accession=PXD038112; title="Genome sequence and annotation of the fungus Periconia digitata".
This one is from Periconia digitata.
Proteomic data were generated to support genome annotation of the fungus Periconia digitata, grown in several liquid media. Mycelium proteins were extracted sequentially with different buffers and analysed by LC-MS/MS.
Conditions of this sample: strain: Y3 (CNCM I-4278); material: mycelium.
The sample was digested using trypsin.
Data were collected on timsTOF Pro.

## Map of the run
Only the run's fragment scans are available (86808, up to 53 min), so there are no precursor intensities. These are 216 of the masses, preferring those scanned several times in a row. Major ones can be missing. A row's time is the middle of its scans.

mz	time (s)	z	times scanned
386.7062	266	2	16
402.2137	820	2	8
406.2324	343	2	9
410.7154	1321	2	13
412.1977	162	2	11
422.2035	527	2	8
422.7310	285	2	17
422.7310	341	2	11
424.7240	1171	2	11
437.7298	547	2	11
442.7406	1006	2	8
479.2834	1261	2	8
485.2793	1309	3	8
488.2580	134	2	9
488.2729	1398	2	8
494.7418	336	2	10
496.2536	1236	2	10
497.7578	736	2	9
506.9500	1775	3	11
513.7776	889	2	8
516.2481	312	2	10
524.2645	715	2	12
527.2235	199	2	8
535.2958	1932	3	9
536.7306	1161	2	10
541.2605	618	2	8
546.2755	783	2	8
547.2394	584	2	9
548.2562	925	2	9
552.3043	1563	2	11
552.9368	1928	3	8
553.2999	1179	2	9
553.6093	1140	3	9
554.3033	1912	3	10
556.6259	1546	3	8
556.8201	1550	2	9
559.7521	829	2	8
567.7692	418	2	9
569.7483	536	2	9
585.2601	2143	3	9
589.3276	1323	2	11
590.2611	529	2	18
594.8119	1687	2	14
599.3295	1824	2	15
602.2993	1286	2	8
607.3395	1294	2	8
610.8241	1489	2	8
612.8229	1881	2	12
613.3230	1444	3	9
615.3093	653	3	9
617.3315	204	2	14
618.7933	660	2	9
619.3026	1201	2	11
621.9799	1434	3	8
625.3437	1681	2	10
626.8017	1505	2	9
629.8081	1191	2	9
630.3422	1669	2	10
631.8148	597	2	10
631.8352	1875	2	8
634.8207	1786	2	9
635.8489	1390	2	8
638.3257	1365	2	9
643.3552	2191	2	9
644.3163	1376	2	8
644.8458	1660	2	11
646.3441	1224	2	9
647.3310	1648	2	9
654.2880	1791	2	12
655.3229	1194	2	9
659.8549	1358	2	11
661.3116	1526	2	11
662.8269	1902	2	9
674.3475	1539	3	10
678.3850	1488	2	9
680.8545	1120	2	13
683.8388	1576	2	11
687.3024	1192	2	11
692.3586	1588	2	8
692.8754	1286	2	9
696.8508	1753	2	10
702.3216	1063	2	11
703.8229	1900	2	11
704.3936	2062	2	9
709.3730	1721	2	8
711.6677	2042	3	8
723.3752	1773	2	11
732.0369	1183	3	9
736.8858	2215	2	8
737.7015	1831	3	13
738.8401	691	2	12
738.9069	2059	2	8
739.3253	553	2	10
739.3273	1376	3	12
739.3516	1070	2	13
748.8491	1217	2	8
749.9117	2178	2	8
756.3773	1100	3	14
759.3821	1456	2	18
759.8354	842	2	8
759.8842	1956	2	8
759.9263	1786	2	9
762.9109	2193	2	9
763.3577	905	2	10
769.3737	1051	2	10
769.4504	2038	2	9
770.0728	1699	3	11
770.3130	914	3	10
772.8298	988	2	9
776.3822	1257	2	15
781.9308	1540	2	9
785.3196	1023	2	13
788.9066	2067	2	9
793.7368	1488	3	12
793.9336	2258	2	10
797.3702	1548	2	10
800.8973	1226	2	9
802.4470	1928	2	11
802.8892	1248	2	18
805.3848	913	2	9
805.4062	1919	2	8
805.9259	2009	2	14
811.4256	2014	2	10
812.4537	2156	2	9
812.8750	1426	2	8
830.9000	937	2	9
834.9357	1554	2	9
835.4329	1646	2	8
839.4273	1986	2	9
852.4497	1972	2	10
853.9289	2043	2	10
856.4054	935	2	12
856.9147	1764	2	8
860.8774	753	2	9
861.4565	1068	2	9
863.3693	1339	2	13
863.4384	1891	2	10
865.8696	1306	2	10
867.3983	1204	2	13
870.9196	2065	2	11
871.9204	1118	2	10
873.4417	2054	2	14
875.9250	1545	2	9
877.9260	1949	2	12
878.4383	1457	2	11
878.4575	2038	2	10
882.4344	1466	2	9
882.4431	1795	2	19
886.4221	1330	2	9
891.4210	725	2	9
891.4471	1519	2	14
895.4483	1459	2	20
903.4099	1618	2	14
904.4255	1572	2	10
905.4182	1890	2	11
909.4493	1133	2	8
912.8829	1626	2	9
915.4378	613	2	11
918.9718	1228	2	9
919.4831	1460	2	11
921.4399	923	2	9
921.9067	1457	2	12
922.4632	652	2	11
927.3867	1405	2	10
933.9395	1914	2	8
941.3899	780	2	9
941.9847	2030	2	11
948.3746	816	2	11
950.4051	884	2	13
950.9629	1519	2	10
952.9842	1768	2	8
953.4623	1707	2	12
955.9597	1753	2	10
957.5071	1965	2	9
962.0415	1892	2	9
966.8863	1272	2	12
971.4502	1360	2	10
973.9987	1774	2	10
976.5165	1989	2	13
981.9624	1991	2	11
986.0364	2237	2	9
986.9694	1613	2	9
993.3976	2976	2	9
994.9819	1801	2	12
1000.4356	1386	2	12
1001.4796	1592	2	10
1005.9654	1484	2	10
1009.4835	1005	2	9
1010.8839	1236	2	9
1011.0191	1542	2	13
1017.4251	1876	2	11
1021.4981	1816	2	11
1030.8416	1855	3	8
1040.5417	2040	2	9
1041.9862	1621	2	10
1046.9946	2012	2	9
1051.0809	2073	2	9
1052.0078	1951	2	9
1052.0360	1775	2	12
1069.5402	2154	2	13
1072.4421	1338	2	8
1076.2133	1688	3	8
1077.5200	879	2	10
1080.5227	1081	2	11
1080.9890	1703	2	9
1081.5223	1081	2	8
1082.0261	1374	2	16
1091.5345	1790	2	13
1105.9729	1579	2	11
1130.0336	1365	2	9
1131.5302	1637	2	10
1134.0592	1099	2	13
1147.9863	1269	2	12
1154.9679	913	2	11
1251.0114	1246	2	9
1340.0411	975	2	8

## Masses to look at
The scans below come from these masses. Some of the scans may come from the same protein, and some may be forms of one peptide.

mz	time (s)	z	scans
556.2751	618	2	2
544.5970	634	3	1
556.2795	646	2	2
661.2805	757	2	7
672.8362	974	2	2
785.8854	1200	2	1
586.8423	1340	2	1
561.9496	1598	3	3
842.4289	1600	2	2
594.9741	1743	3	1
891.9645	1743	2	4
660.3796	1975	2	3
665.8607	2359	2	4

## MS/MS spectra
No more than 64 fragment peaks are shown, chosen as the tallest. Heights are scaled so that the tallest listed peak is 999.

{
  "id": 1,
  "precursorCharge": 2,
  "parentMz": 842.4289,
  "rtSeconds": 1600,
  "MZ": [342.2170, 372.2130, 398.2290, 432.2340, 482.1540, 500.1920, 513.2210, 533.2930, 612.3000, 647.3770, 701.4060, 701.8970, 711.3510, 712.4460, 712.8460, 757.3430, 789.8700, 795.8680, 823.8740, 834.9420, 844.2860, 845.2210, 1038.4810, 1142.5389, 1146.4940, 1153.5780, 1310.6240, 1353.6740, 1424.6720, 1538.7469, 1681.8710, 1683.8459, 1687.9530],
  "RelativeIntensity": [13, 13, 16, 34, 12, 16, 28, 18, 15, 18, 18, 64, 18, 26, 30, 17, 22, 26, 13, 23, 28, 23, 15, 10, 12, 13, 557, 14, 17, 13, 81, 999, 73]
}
Top candidate: IFLPADDEHLTTPSK
Probability: 65%
Close rivals: anything else, 35%
Explained peaks: 1310.6240: y12 | 533.2930: y5 | 1038.4810: b9 | 1353.6740: b12 | 1142.5389: y10

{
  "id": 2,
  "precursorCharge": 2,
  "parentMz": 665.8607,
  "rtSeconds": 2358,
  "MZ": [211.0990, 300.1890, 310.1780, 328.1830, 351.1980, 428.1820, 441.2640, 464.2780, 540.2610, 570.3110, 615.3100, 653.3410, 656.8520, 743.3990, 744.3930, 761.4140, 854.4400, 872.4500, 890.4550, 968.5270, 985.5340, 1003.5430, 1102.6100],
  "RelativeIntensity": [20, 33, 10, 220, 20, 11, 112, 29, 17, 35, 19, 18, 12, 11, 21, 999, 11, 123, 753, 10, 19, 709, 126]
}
Top candidate: [Acetyl]-SVVLEPAELGFK
Probability: 99%
Explained peaks: 761.4140: y7 | 890.4550: y8 | 1003.5430: y9 | 328.1830: b3 | 1102.6100: y10 | 872.4500: y8-H2O | 441.2640: b4 | 570.3110: b5 | 300.1890: a3 | 464.2780: y4 | 744.3930: y7-NH3 | 351.1980: y3 | 615.3100: internal PAELGF | 985.5340: y9-H2O | 656.8520: precursor-H2O 2+ | 743.3990: y7-H2O | 310.1780: b3-H2O

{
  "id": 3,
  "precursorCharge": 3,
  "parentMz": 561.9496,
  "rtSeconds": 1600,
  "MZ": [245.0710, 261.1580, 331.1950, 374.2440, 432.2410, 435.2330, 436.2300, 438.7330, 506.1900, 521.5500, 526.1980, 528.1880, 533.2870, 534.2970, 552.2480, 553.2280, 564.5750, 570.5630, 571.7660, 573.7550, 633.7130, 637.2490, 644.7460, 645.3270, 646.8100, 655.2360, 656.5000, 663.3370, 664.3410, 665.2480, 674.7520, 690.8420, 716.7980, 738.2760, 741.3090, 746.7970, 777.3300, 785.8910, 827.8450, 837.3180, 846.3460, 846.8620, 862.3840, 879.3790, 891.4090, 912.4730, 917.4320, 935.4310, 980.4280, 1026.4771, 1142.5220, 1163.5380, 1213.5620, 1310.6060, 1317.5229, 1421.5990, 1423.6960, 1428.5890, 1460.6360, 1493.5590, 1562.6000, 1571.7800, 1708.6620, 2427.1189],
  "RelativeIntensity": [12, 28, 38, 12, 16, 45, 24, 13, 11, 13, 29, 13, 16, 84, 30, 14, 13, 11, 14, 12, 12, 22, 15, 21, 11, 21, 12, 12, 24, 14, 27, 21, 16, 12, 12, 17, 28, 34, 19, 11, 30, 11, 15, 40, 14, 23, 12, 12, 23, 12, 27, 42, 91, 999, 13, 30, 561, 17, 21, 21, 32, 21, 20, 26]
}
Top candidate: IFLPADDEHLTTPSK
Probability: 99%
Explained peaks: 1310.6060: y12 | 1423.6960: y13 | 1213.5620: y11 | 331.1950: y3 | 785.8910: y14 2+ | 261.1580: b2 | 1142.5220: y10 | 912.4730: y8 | 432.2410: y4 | 533.2870: y5 | 571.7660: y10 2+ | 665.2480: internal PADDEH | 528.1880: internal PADDE | 374.2440: b3 | 646.8100: y12-H2O 2+

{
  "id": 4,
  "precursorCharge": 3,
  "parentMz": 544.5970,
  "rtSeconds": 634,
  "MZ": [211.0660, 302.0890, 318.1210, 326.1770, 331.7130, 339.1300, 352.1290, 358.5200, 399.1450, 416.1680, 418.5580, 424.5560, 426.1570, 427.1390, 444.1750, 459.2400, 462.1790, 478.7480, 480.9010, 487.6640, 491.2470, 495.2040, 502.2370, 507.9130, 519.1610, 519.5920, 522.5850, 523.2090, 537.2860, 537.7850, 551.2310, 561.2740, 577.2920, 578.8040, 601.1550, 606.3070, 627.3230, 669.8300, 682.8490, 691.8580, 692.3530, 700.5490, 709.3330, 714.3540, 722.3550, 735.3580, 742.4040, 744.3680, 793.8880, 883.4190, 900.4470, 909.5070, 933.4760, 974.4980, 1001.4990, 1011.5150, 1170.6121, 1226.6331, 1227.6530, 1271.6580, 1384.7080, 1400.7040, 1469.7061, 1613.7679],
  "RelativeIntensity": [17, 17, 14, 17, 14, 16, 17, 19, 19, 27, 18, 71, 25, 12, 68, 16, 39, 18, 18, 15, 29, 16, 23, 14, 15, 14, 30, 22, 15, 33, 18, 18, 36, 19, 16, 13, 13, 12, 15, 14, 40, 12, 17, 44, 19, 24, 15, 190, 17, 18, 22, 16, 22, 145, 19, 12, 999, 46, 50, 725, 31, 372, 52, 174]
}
Top candidate: GSSETPVGSVSRPESR
Probability: 90%
Explained peaks: 1170.6121: y11 | 1271.6580: y12 | 1400.7040: y13 | 744.3680: y14 2+ | 974.4980: y9 | 1469.7061: y14-H2O | 714.3540: y6-NH3 | 462.1790: b5 | 577.2920: y11-NH3 2+ | 735.3580: y14-H2O 2+ | 900.4470: y8-NH3 | 478.7480: y9-H2O 2+ | 459.2400: y8 2+ | 537.2860: y10 2+ | 627.3230: y5-NH3

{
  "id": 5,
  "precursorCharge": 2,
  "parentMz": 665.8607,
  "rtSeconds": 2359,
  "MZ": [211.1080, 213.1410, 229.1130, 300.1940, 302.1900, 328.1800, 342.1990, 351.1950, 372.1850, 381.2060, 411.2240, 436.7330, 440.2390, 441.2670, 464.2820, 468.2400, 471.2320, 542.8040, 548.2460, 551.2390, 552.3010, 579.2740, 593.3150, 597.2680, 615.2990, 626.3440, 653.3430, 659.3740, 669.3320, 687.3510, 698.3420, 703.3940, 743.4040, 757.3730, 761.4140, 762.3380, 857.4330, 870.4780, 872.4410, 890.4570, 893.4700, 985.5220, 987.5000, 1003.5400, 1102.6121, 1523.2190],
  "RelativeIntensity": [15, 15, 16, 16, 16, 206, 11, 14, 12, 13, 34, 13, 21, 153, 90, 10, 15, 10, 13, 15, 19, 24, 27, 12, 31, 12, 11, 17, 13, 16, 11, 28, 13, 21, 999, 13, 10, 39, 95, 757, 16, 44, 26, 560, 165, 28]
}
The same precursor as scan 2 and at about the same time. Recurring here: that scan's b3, b4, y4, y7, y8, y9 and y10.
Top candidate: [Acetyl]-SVVLEPAELGFK
Probability: 90%
Explained peaks: 761.4140: y7 | 890.4570: y8 | 1003.5400: y9 | 328.1800: b3 | 1102.6121: y10 | 441.2670: b4 | 872.4410: y8-H2O | 464.2820: y4 | 985.5220: y9-H2O | 411.2240: internal LEPA | 552.3010: b5-H2O | 300.1940: a3 | 229.1130: b2 | 211.1080: b2-H2O | 743.4040: y7-H2O | 381.2060: y7 2+ | 342.1990: internal VLE | 542.8040: y10-H2O 2+ | 468.2400: internal PAELG

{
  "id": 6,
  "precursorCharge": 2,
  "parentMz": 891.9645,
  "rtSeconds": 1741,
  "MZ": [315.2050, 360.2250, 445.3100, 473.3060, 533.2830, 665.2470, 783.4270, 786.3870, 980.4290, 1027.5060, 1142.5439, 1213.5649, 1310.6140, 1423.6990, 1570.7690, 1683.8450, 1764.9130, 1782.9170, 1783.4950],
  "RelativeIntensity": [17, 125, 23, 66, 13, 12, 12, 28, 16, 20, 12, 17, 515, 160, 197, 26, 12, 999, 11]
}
Against scan 3, the neutral mass is about 99.09 Da heavier. Recurring here: scan 3's y5, y10, y11, y12 and y13.
Top candidate: VIFLPADDEHLTTPSK
Probability: 99%
Explained peaks: 1782.9170: precursor | 1310.6140: y12 | 1570.7690: y14 | 1423.6990: y13 | 360.2250: b3 | 473.3060: b4 | 1683.8450: y15 | 1027.5060: y9 | 1213.5649: y11 | 533.2830: y5 | 1142.5439: y10 | 665.2470: internal PADDEH | 783.4270: y7

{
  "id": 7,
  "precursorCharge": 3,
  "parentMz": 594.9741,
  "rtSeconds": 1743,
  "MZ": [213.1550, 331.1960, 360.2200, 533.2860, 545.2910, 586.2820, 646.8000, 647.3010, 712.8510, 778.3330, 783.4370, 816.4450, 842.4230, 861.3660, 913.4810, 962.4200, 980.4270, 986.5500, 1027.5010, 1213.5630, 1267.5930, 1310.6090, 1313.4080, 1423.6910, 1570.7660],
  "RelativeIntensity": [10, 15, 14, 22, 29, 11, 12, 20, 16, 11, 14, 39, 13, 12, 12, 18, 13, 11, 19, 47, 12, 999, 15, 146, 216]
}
Same neutral mass as scan 6, in a different charge state and at about the same time. The peaks in common include scan 6's b3, y5, y7, y9, y11, y12, y13 and y14.
Top candidate: VIFLPADDEHLTTPSK
Probability: 99%
Explained peaks: 1310.6090: y12 | 1570.7660: y14 | 1423.6910: y13 | 1213.5630: y11 | 533.2860: y5 | 647.3010: y12-NH3 2+ | 1027.5010: y9 | 331.1960: y3 | 783.4370: y7 | 360.2200: b3 | 842.4230: y15 2+ | 646.8000: y12-H2O 2+ | 213.1550: b2

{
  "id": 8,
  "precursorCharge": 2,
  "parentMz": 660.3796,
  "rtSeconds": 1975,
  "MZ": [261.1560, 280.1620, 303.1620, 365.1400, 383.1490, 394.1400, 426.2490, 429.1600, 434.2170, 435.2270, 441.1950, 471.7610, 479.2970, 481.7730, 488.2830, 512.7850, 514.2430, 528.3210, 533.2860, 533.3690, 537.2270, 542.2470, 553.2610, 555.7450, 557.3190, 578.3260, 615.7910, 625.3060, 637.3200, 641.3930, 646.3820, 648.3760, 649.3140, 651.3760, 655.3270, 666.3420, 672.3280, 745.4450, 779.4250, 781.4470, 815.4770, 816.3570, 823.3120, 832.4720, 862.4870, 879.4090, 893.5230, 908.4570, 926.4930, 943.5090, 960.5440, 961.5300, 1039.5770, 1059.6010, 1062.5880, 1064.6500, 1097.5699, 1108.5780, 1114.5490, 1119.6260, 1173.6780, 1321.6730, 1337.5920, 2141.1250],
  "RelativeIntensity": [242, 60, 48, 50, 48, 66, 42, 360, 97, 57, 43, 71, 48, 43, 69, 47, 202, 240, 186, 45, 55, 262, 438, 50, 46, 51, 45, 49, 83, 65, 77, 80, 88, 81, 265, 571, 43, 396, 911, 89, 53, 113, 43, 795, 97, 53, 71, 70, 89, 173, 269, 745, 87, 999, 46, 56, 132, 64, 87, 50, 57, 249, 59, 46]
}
Top candidate: FLVQSVLVTADK
Probability: 99%
Explained peaks: 1059.6010: y10 | 832.4720: y8 | 745.4450: y7 | 960.5440: y9 | 261.1560: b2 | 533.2860: y5 | 943.5090: y9-NH3 | 434.2170: y4 | 651.3760: precursor-H2O 2+ | 646.3820: y6 | 471.7610: y9-H2O 2+ | 488.2830: b4 | 578.3260: y11-NH3 2+ | 557.3190: b5-H2O

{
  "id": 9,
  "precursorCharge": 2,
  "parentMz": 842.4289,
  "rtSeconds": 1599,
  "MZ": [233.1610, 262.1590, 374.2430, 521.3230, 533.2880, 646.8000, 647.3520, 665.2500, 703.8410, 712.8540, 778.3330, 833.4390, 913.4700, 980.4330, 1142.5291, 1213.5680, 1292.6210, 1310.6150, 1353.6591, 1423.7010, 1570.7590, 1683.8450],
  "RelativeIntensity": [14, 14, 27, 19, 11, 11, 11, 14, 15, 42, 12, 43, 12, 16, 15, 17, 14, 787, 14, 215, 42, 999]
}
Same neutral mass as scan 3, at another charge and at about the same time. Recurring here: scan 3's b3, y5, y10, y11, y12 and y13.
Top candidate: IFLPADDEHLTTPSK
Probability: 99%
Explained peaks: 1683.8450: precursor | 1310.6150: y12 | 1423.7010: y13 | 1570.7590: y14 | 374.2430: b3 | 1213.5680: y11 | 703.8410: y13-NH3 2+ | 1142.5291: y10 | 665.2500: internal PADDEH | 233.1610: a2 | 1292.6210: y12-H2O | 1353.6591: b12 | 533.2880: y5 | 646.8000: y12-H2O 2+

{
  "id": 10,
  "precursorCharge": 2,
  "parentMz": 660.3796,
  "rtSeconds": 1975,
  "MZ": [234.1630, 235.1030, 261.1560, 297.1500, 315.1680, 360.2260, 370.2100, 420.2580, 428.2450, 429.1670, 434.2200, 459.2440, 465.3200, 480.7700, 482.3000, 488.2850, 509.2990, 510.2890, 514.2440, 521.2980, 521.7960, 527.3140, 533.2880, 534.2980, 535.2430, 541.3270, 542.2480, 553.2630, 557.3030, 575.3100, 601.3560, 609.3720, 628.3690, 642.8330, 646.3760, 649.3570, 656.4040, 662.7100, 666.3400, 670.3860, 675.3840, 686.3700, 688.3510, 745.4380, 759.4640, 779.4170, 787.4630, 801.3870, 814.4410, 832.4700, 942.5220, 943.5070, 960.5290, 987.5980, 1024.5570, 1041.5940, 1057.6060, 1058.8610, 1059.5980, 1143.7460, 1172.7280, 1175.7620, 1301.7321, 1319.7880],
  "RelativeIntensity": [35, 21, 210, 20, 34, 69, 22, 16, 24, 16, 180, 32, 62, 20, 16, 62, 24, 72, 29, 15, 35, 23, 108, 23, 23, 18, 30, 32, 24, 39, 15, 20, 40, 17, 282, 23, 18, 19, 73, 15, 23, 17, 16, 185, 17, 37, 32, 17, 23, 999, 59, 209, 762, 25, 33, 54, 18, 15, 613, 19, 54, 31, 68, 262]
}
The same precursor as scan 8 and at about the same time. Recurring here: that scan's b4, y4, y5, y6, y7, y8, y9 and y10.
Top candidate: FLVQSVLVTADK
Probability: 99%
Explained peaks: 832.4700: y8 | 960.5290: y9 | 1059.5980: y10 | 646.3760: y6 | 261.1560: b2 | 943.5070: y9-NH3 | 745.4380: y7 | 434.2200: y4 | 533.2880: y5 | 360.2260: b3 | 488.2850: b4 | 942.5220: y9-H2O | 1041.5940: b10-NH3 | 628.3690: y6-H2O | 575.3100: b5 | 521.7960: y10-NH3 2+ | 315.1680: y3-H2O | 787.4630: b7 | 428.2450: internal LVQS | 557.3030: b5-H2O | 480.7700: y9 2+ | 521.2980: y10-H2O 2+

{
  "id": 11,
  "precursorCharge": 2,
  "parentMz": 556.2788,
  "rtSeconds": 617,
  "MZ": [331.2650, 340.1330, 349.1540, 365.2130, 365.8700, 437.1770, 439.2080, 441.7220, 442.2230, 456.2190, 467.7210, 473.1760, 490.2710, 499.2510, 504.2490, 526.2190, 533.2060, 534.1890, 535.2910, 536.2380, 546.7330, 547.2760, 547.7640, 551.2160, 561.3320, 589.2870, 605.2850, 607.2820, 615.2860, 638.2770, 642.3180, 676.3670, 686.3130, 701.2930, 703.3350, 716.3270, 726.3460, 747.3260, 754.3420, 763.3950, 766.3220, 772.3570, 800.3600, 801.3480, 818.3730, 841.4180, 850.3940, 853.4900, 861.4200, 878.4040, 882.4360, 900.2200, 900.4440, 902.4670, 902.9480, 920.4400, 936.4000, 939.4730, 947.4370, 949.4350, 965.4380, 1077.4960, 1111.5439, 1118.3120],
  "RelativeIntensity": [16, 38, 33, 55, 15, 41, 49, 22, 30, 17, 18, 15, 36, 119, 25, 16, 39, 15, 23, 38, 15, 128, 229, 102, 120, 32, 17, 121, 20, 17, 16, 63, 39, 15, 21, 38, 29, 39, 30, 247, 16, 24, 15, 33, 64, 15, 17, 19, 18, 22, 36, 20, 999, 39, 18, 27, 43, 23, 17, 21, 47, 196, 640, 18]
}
Top candidate: NPHSDPVAFK
Probability: 99%
Explained peaks: 900.4440: y8 | 1111.5439: precursor | 763.3950: y7 | 547.7640: precursor-NH3 2+ | 547.2760: precursor-H2O 2+ | 561.3320: y5 | 499.2510: y9 2+ | 551.2160: b5 | 818.3730: b8 | 676.3670: y6 | 365.2130: y3 | 965.4380: b9 | 437.1770: internal PHSD | 747.3260: b7 | 533.2060: b5-H2O | 882.4360: y8-H2O | 801.3480: b8-NH3 | 349.1540: b3 | 442.2230: y8-NH3 2+ | 441.7220: y8-H2O 2+ | 947.4370: b9-H2O | 534.1890: b5-NH3 | 800.3600: b8-H2O

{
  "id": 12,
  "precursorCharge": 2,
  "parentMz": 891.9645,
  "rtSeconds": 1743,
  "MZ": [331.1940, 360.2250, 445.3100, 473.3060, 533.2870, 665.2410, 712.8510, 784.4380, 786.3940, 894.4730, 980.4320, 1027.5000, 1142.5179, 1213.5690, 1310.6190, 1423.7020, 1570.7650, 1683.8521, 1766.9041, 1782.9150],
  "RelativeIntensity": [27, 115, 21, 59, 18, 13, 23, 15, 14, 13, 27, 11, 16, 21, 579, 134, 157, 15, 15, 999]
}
The same precursor as scan 6 and at about the same time. Shared peaks include scan 6's b4, y5, y9, y11, y12, y13, y14 and y15.
Top candidate: VIFLPADDEHLTTPSK
Probability: 99%
Explained peaks: 1782.9150: precursor | 1310.6190: y12 | 1570.7650: y14 | 1423.7020: y13 | 360.2250: b3 | 473.3060: b4 | 331.1940: y3 | 1213.5690: y11 | 533.2870: y5 | 1142.5179: y10 | 1683.8521: y15 | 894.4730: y8-H2O | 1027.5000: y9

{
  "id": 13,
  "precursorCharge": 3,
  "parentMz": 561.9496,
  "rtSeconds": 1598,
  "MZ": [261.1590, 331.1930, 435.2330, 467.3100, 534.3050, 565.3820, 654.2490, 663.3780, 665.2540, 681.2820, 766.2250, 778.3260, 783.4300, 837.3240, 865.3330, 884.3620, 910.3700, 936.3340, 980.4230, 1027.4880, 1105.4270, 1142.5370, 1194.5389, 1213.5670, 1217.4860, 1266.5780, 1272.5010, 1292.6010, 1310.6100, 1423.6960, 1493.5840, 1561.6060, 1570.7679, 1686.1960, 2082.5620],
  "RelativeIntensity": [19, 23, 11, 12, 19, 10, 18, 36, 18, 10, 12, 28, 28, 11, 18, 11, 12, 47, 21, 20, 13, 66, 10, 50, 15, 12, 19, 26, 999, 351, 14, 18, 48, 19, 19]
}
The same precursor as scan 3 and at about the same time. Recurring here: that scan's b2, y3, y10, y11, y12 and y13.
Top candidate: IFLPADDEHLTTPSK
Probability: 99%
Explained peaks: 1310.6100: y12 | 1423.6960: y13 | 1142.5370: y10 | 1213.5670: y11 | 1570.7679: y14 | 783.4300: y7 | 1292.6010: y12-H2O | 331.1930: y3 | 1027.4880: y9 | 261.1590: b2

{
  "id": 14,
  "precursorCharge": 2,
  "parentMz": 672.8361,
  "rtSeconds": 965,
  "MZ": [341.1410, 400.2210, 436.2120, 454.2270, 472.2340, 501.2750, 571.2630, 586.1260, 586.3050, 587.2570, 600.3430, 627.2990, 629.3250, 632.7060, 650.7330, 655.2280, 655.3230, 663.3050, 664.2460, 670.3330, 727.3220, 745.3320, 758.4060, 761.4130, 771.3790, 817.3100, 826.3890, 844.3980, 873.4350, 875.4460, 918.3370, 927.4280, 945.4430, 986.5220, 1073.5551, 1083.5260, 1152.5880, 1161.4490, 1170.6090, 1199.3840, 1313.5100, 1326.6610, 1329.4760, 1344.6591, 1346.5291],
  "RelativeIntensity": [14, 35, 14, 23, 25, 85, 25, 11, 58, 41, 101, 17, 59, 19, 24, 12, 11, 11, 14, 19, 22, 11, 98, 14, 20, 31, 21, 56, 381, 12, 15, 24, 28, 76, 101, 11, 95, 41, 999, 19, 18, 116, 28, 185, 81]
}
Top candidate: SSPSIDSAVTPQR
Probability: 99%
Explained peaks: 1170.6090: y11 | 873.4350: y8 | 1344.6591: precursor | 1073.5551: y10 | 600.3430: y5 | 758.4060: y7 | 1152.5880: y11-H2O | 501.2750: y4 | 986.5220: y9 | 629.3250: y12 2+ | 844.3980: b9 | 587.2570: b6 | 400.2210: y3 | 945.4430: b10 | 472.2340: b5 | 927.4280: b10-H2O | 454.2270: b5-H2O | 727.3220: b8-H2O | 826.3890: b9-H2O | 341.1410: b4-H2O | 745.3320: b8

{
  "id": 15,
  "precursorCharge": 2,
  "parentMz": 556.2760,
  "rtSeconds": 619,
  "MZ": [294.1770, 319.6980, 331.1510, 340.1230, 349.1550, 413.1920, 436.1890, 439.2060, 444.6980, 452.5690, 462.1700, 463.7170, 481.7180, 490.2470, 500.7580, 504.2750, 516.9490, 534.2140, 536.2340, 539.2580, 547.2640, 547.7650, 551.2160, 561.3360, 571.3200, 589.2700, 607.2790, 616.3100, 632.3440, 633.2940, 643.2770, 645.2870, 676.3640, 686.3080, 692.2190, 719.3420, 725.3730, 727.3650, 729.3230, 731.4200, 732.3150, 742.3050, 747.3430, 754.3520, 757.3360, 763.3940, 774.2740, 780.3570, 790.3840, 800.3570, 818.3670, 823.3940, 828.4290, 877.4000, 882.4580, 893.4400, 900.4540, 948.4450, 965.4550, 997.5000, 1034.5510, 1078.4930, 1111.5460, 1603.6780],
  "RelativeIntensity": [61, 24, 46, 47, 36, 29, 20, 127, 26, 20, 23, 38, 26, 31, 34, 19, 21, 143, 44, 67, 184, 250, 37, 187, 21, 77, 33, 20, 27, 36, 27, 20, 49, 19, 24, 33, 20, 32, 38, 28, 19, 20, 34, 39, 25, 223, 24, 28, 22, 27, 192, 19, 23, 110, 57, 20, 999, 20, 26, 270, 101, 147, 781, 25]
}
Same precursor as scan 11 and at about the same time. Shared peaks include scan 11's b5, b7, b8, b9, y5, y6, y7 and y8.
Top candidate: NPHSDPVAFK
Probability: 99%
Explained peaks: 900.4540: y8 | 1111.5460: precursor | 997.5000: y9 | 547.7650: precursor-NH3 2+ | 763.3940: y7 | 818.3670: b8 | 561.3360: y5 | 547.2640: precursor-H2O 2+ | 294.1770: y2 | 882.4580: y8-H2O | 676.3640: y6 | 340.1230: internal HSD | 331.1510: b3-H2O | 729.3230: b7-H2O | 551.2160: b5 | 349.1550: b3 | 633.2940: internal PHSDPV | 747.3430: b7 | 719.3420: a7 | 490.2470: y9-H2O 2+ | 800.3570: b8-H2O | 965.4550: b9 | 790.3840: a8 | 436.1890: b4

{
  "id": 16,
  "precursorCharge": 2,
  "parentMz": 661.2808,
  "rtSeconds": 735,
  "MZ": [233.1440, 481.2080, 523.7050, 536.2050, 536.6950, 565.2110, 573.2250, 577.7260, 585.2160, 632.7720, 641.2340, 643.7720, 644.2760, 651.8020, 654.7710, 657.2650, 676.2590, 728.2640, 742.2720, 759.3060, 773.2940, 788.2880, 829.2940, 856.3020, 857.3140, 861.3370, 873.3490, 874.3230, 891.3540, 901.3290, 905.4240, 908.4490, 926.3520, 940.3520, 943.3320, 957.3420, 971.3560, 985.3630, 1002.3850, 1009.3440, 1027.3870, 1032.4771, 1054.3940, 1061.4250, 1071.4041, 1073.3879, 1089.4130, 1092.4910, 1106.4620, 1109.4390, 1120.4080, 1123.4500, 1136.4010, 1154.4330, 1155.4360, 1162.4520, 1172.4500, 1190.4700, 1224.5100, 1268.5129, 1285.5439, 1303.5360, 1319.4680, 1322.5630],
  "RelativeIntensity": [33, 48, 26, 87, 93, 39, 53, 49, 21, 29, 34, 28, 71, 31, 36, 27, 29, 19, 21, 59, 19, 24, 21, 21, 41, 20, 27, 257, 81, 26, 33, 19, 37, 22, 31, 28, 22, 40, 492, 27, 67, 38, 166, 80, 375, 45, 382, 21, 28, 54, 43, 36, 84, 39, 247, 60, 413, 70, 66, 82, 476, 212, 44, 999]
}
Top candidate: TNGAHYDDQSTL
Probability: 99%
Explained peaks: 1002.3850: b9 | 1172.4500: b11-H2O | 1089.4130: b10 | 1071.4041: b10-H2O | 874.3230: b8 | 536.6950: b10-NH3 2+ | 536.2050: b10-H2O 2+ | 1061.4250: a10 | 644.2760: b6 | 1190.4700: b11 | 759.3060: b7 | 481.2080: b5 | 857.3140: b8-NH3 | 985.3630: b9-NH3 | 233.1440: y2 | 1106.4620: y10 | 742.2720: b7-NH3 | 856.3020: b8-H2O

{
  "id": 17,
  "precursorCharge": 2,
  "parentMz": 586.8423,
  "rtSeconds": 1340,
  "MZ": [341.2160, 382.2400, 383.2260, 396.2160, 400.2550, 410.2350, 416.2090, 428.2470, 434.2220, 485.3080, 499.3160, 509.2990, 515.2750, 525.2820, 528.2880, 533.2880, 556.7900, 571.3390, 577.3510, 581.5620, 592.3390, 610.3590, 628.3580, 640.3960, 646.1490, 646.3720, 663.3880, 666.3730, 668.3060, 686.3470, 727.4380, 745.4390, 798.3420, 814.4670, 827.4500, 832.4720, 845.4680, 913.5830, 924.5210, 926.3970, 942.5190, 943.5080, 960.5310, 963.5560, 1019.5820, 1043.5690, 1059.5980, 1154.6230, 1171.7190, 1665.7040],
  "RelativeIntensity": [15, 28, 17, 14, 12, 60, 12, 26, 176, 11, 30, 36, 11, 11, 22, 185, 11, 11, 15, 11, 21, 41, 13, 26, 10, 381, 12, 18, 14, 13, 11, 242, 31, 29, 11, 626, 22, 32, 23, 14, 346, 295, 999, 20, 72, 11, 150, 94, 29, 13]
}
Compared with scan 8, the neutral mass is about 147.07 Da lighter. The peaks in common include scan 8's y4, y5, y6, y7, y8, y9 and y10. Shifted by that mass: scan 8's b4 to 341.2160 (b3 here).
Top candidate: LVQSVLVTADK
Probability: 99%
Explained peaks: 960.5310: y9 | 832.4720: y8 | 646.3720: y6 | 942.5190: y9-H2O | 943.5080: y9-NH3 | 745.4390: y7 | 533.2880: y5 | 434.2220: y4 | 1059.5980: y10 | 410.2350: b4-H2O | 509.2990: b5-H2O | 814.4670: y8-H2O | 428.2470: b4 | 640.3960: b6 | 341.2160: b3 | 628.3580: y6-H2O | 400.2550: a4 | 416.2090: y4-H2O | 515.2750: y5-H2O

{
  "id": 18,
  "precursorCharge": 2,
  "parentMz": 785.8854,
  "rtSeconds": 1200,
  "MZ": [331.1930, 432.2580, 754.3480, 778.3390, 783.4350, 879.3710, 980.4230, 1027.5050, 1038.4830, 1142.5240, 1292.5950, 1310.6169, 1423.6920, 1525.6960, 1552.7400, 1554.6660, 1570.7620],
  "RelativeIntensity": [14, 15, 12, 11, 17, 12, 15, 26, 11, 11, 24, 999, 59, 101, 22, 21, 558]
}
Relative to scan 3, this peptide measures about 113.07 Da lighter. The peaks in common include that scan's y3, y10, y12 and y13.
Top candidate: FLPADDEHLTTPSK
Probability: 99%
Explained peaks: 1310.6169: y12 | 1570.7620: precursor | 1423.6920: y13 | 1027.5050: y9 | 1292.5950: y12-H2O | 783.4350: y7 | 331.1930: y3 | 1142.5240: y10 | 1038.4830: b9

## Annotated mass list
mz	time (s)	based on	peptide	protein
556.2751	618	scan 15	NPHSDPVAFK	MSP domain-containing protein (A0A9W4ULH9)
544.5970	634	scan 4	GSSETPVGSVSRPESR	MSP domain-containing protein (A0A9W4ULH9)
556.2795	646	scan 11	NPHSDPVAFK	MSP domain-containing protein (A0A9W4ULH9)
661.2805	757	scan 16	TNGAHYDDQSTL	MSP domain-containing protein (A0A9W4ULH9)
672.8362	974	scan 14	SSPSIDSAVTPQR	MSP domain-containing protein (A0A9W4ULH9)
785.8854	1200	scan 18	FLPADDEHLTTPSK	MSP domain-containing protein (A0A9W4ULH9)
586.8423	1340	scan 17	LVQSVLVTADK	MSP domain-containing protein (A0A9W4ULH9)
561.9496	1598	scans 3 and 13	IFLPADDEHLTTPSK	MSP domain-containing protein (A0A9W4ULH9)
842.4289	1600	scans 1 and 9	IFLPADDEHLTTPSK	MSP domain-containing protein (A0A9W4ULH9)
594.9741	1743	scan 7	VIFLPADDEHLTTPSK	MSP domain-containing protein (A0A9W4ULH9)
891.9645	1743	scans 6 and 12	VIFLPADDEHLTTPSK	MSP domain-containing protein (A0A9W4ULH9)
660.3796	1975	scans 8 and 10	FLVQSVLVTADK	MSP domain-containing protein (A0A9W4ULH9)
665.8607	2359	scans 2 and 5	[Acetyl]-SVVLEPAELGFK	MSP domain-containing protein (A0A9W4ULH9)

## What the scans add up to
- Scans 2, 3, 4, 5, 6, 7, 8, 9, 10, 11, 12, 13, 14, 15, 16, 17 and 18: 10 peptides of MSP domain-containing protein (PDIGIT_LOCUS11296, A0A9W4ULH9). These scans cover residues 2-13, 28-37, 84-95 and 122-178 of its 294 residues. Scan 1 may belong here too.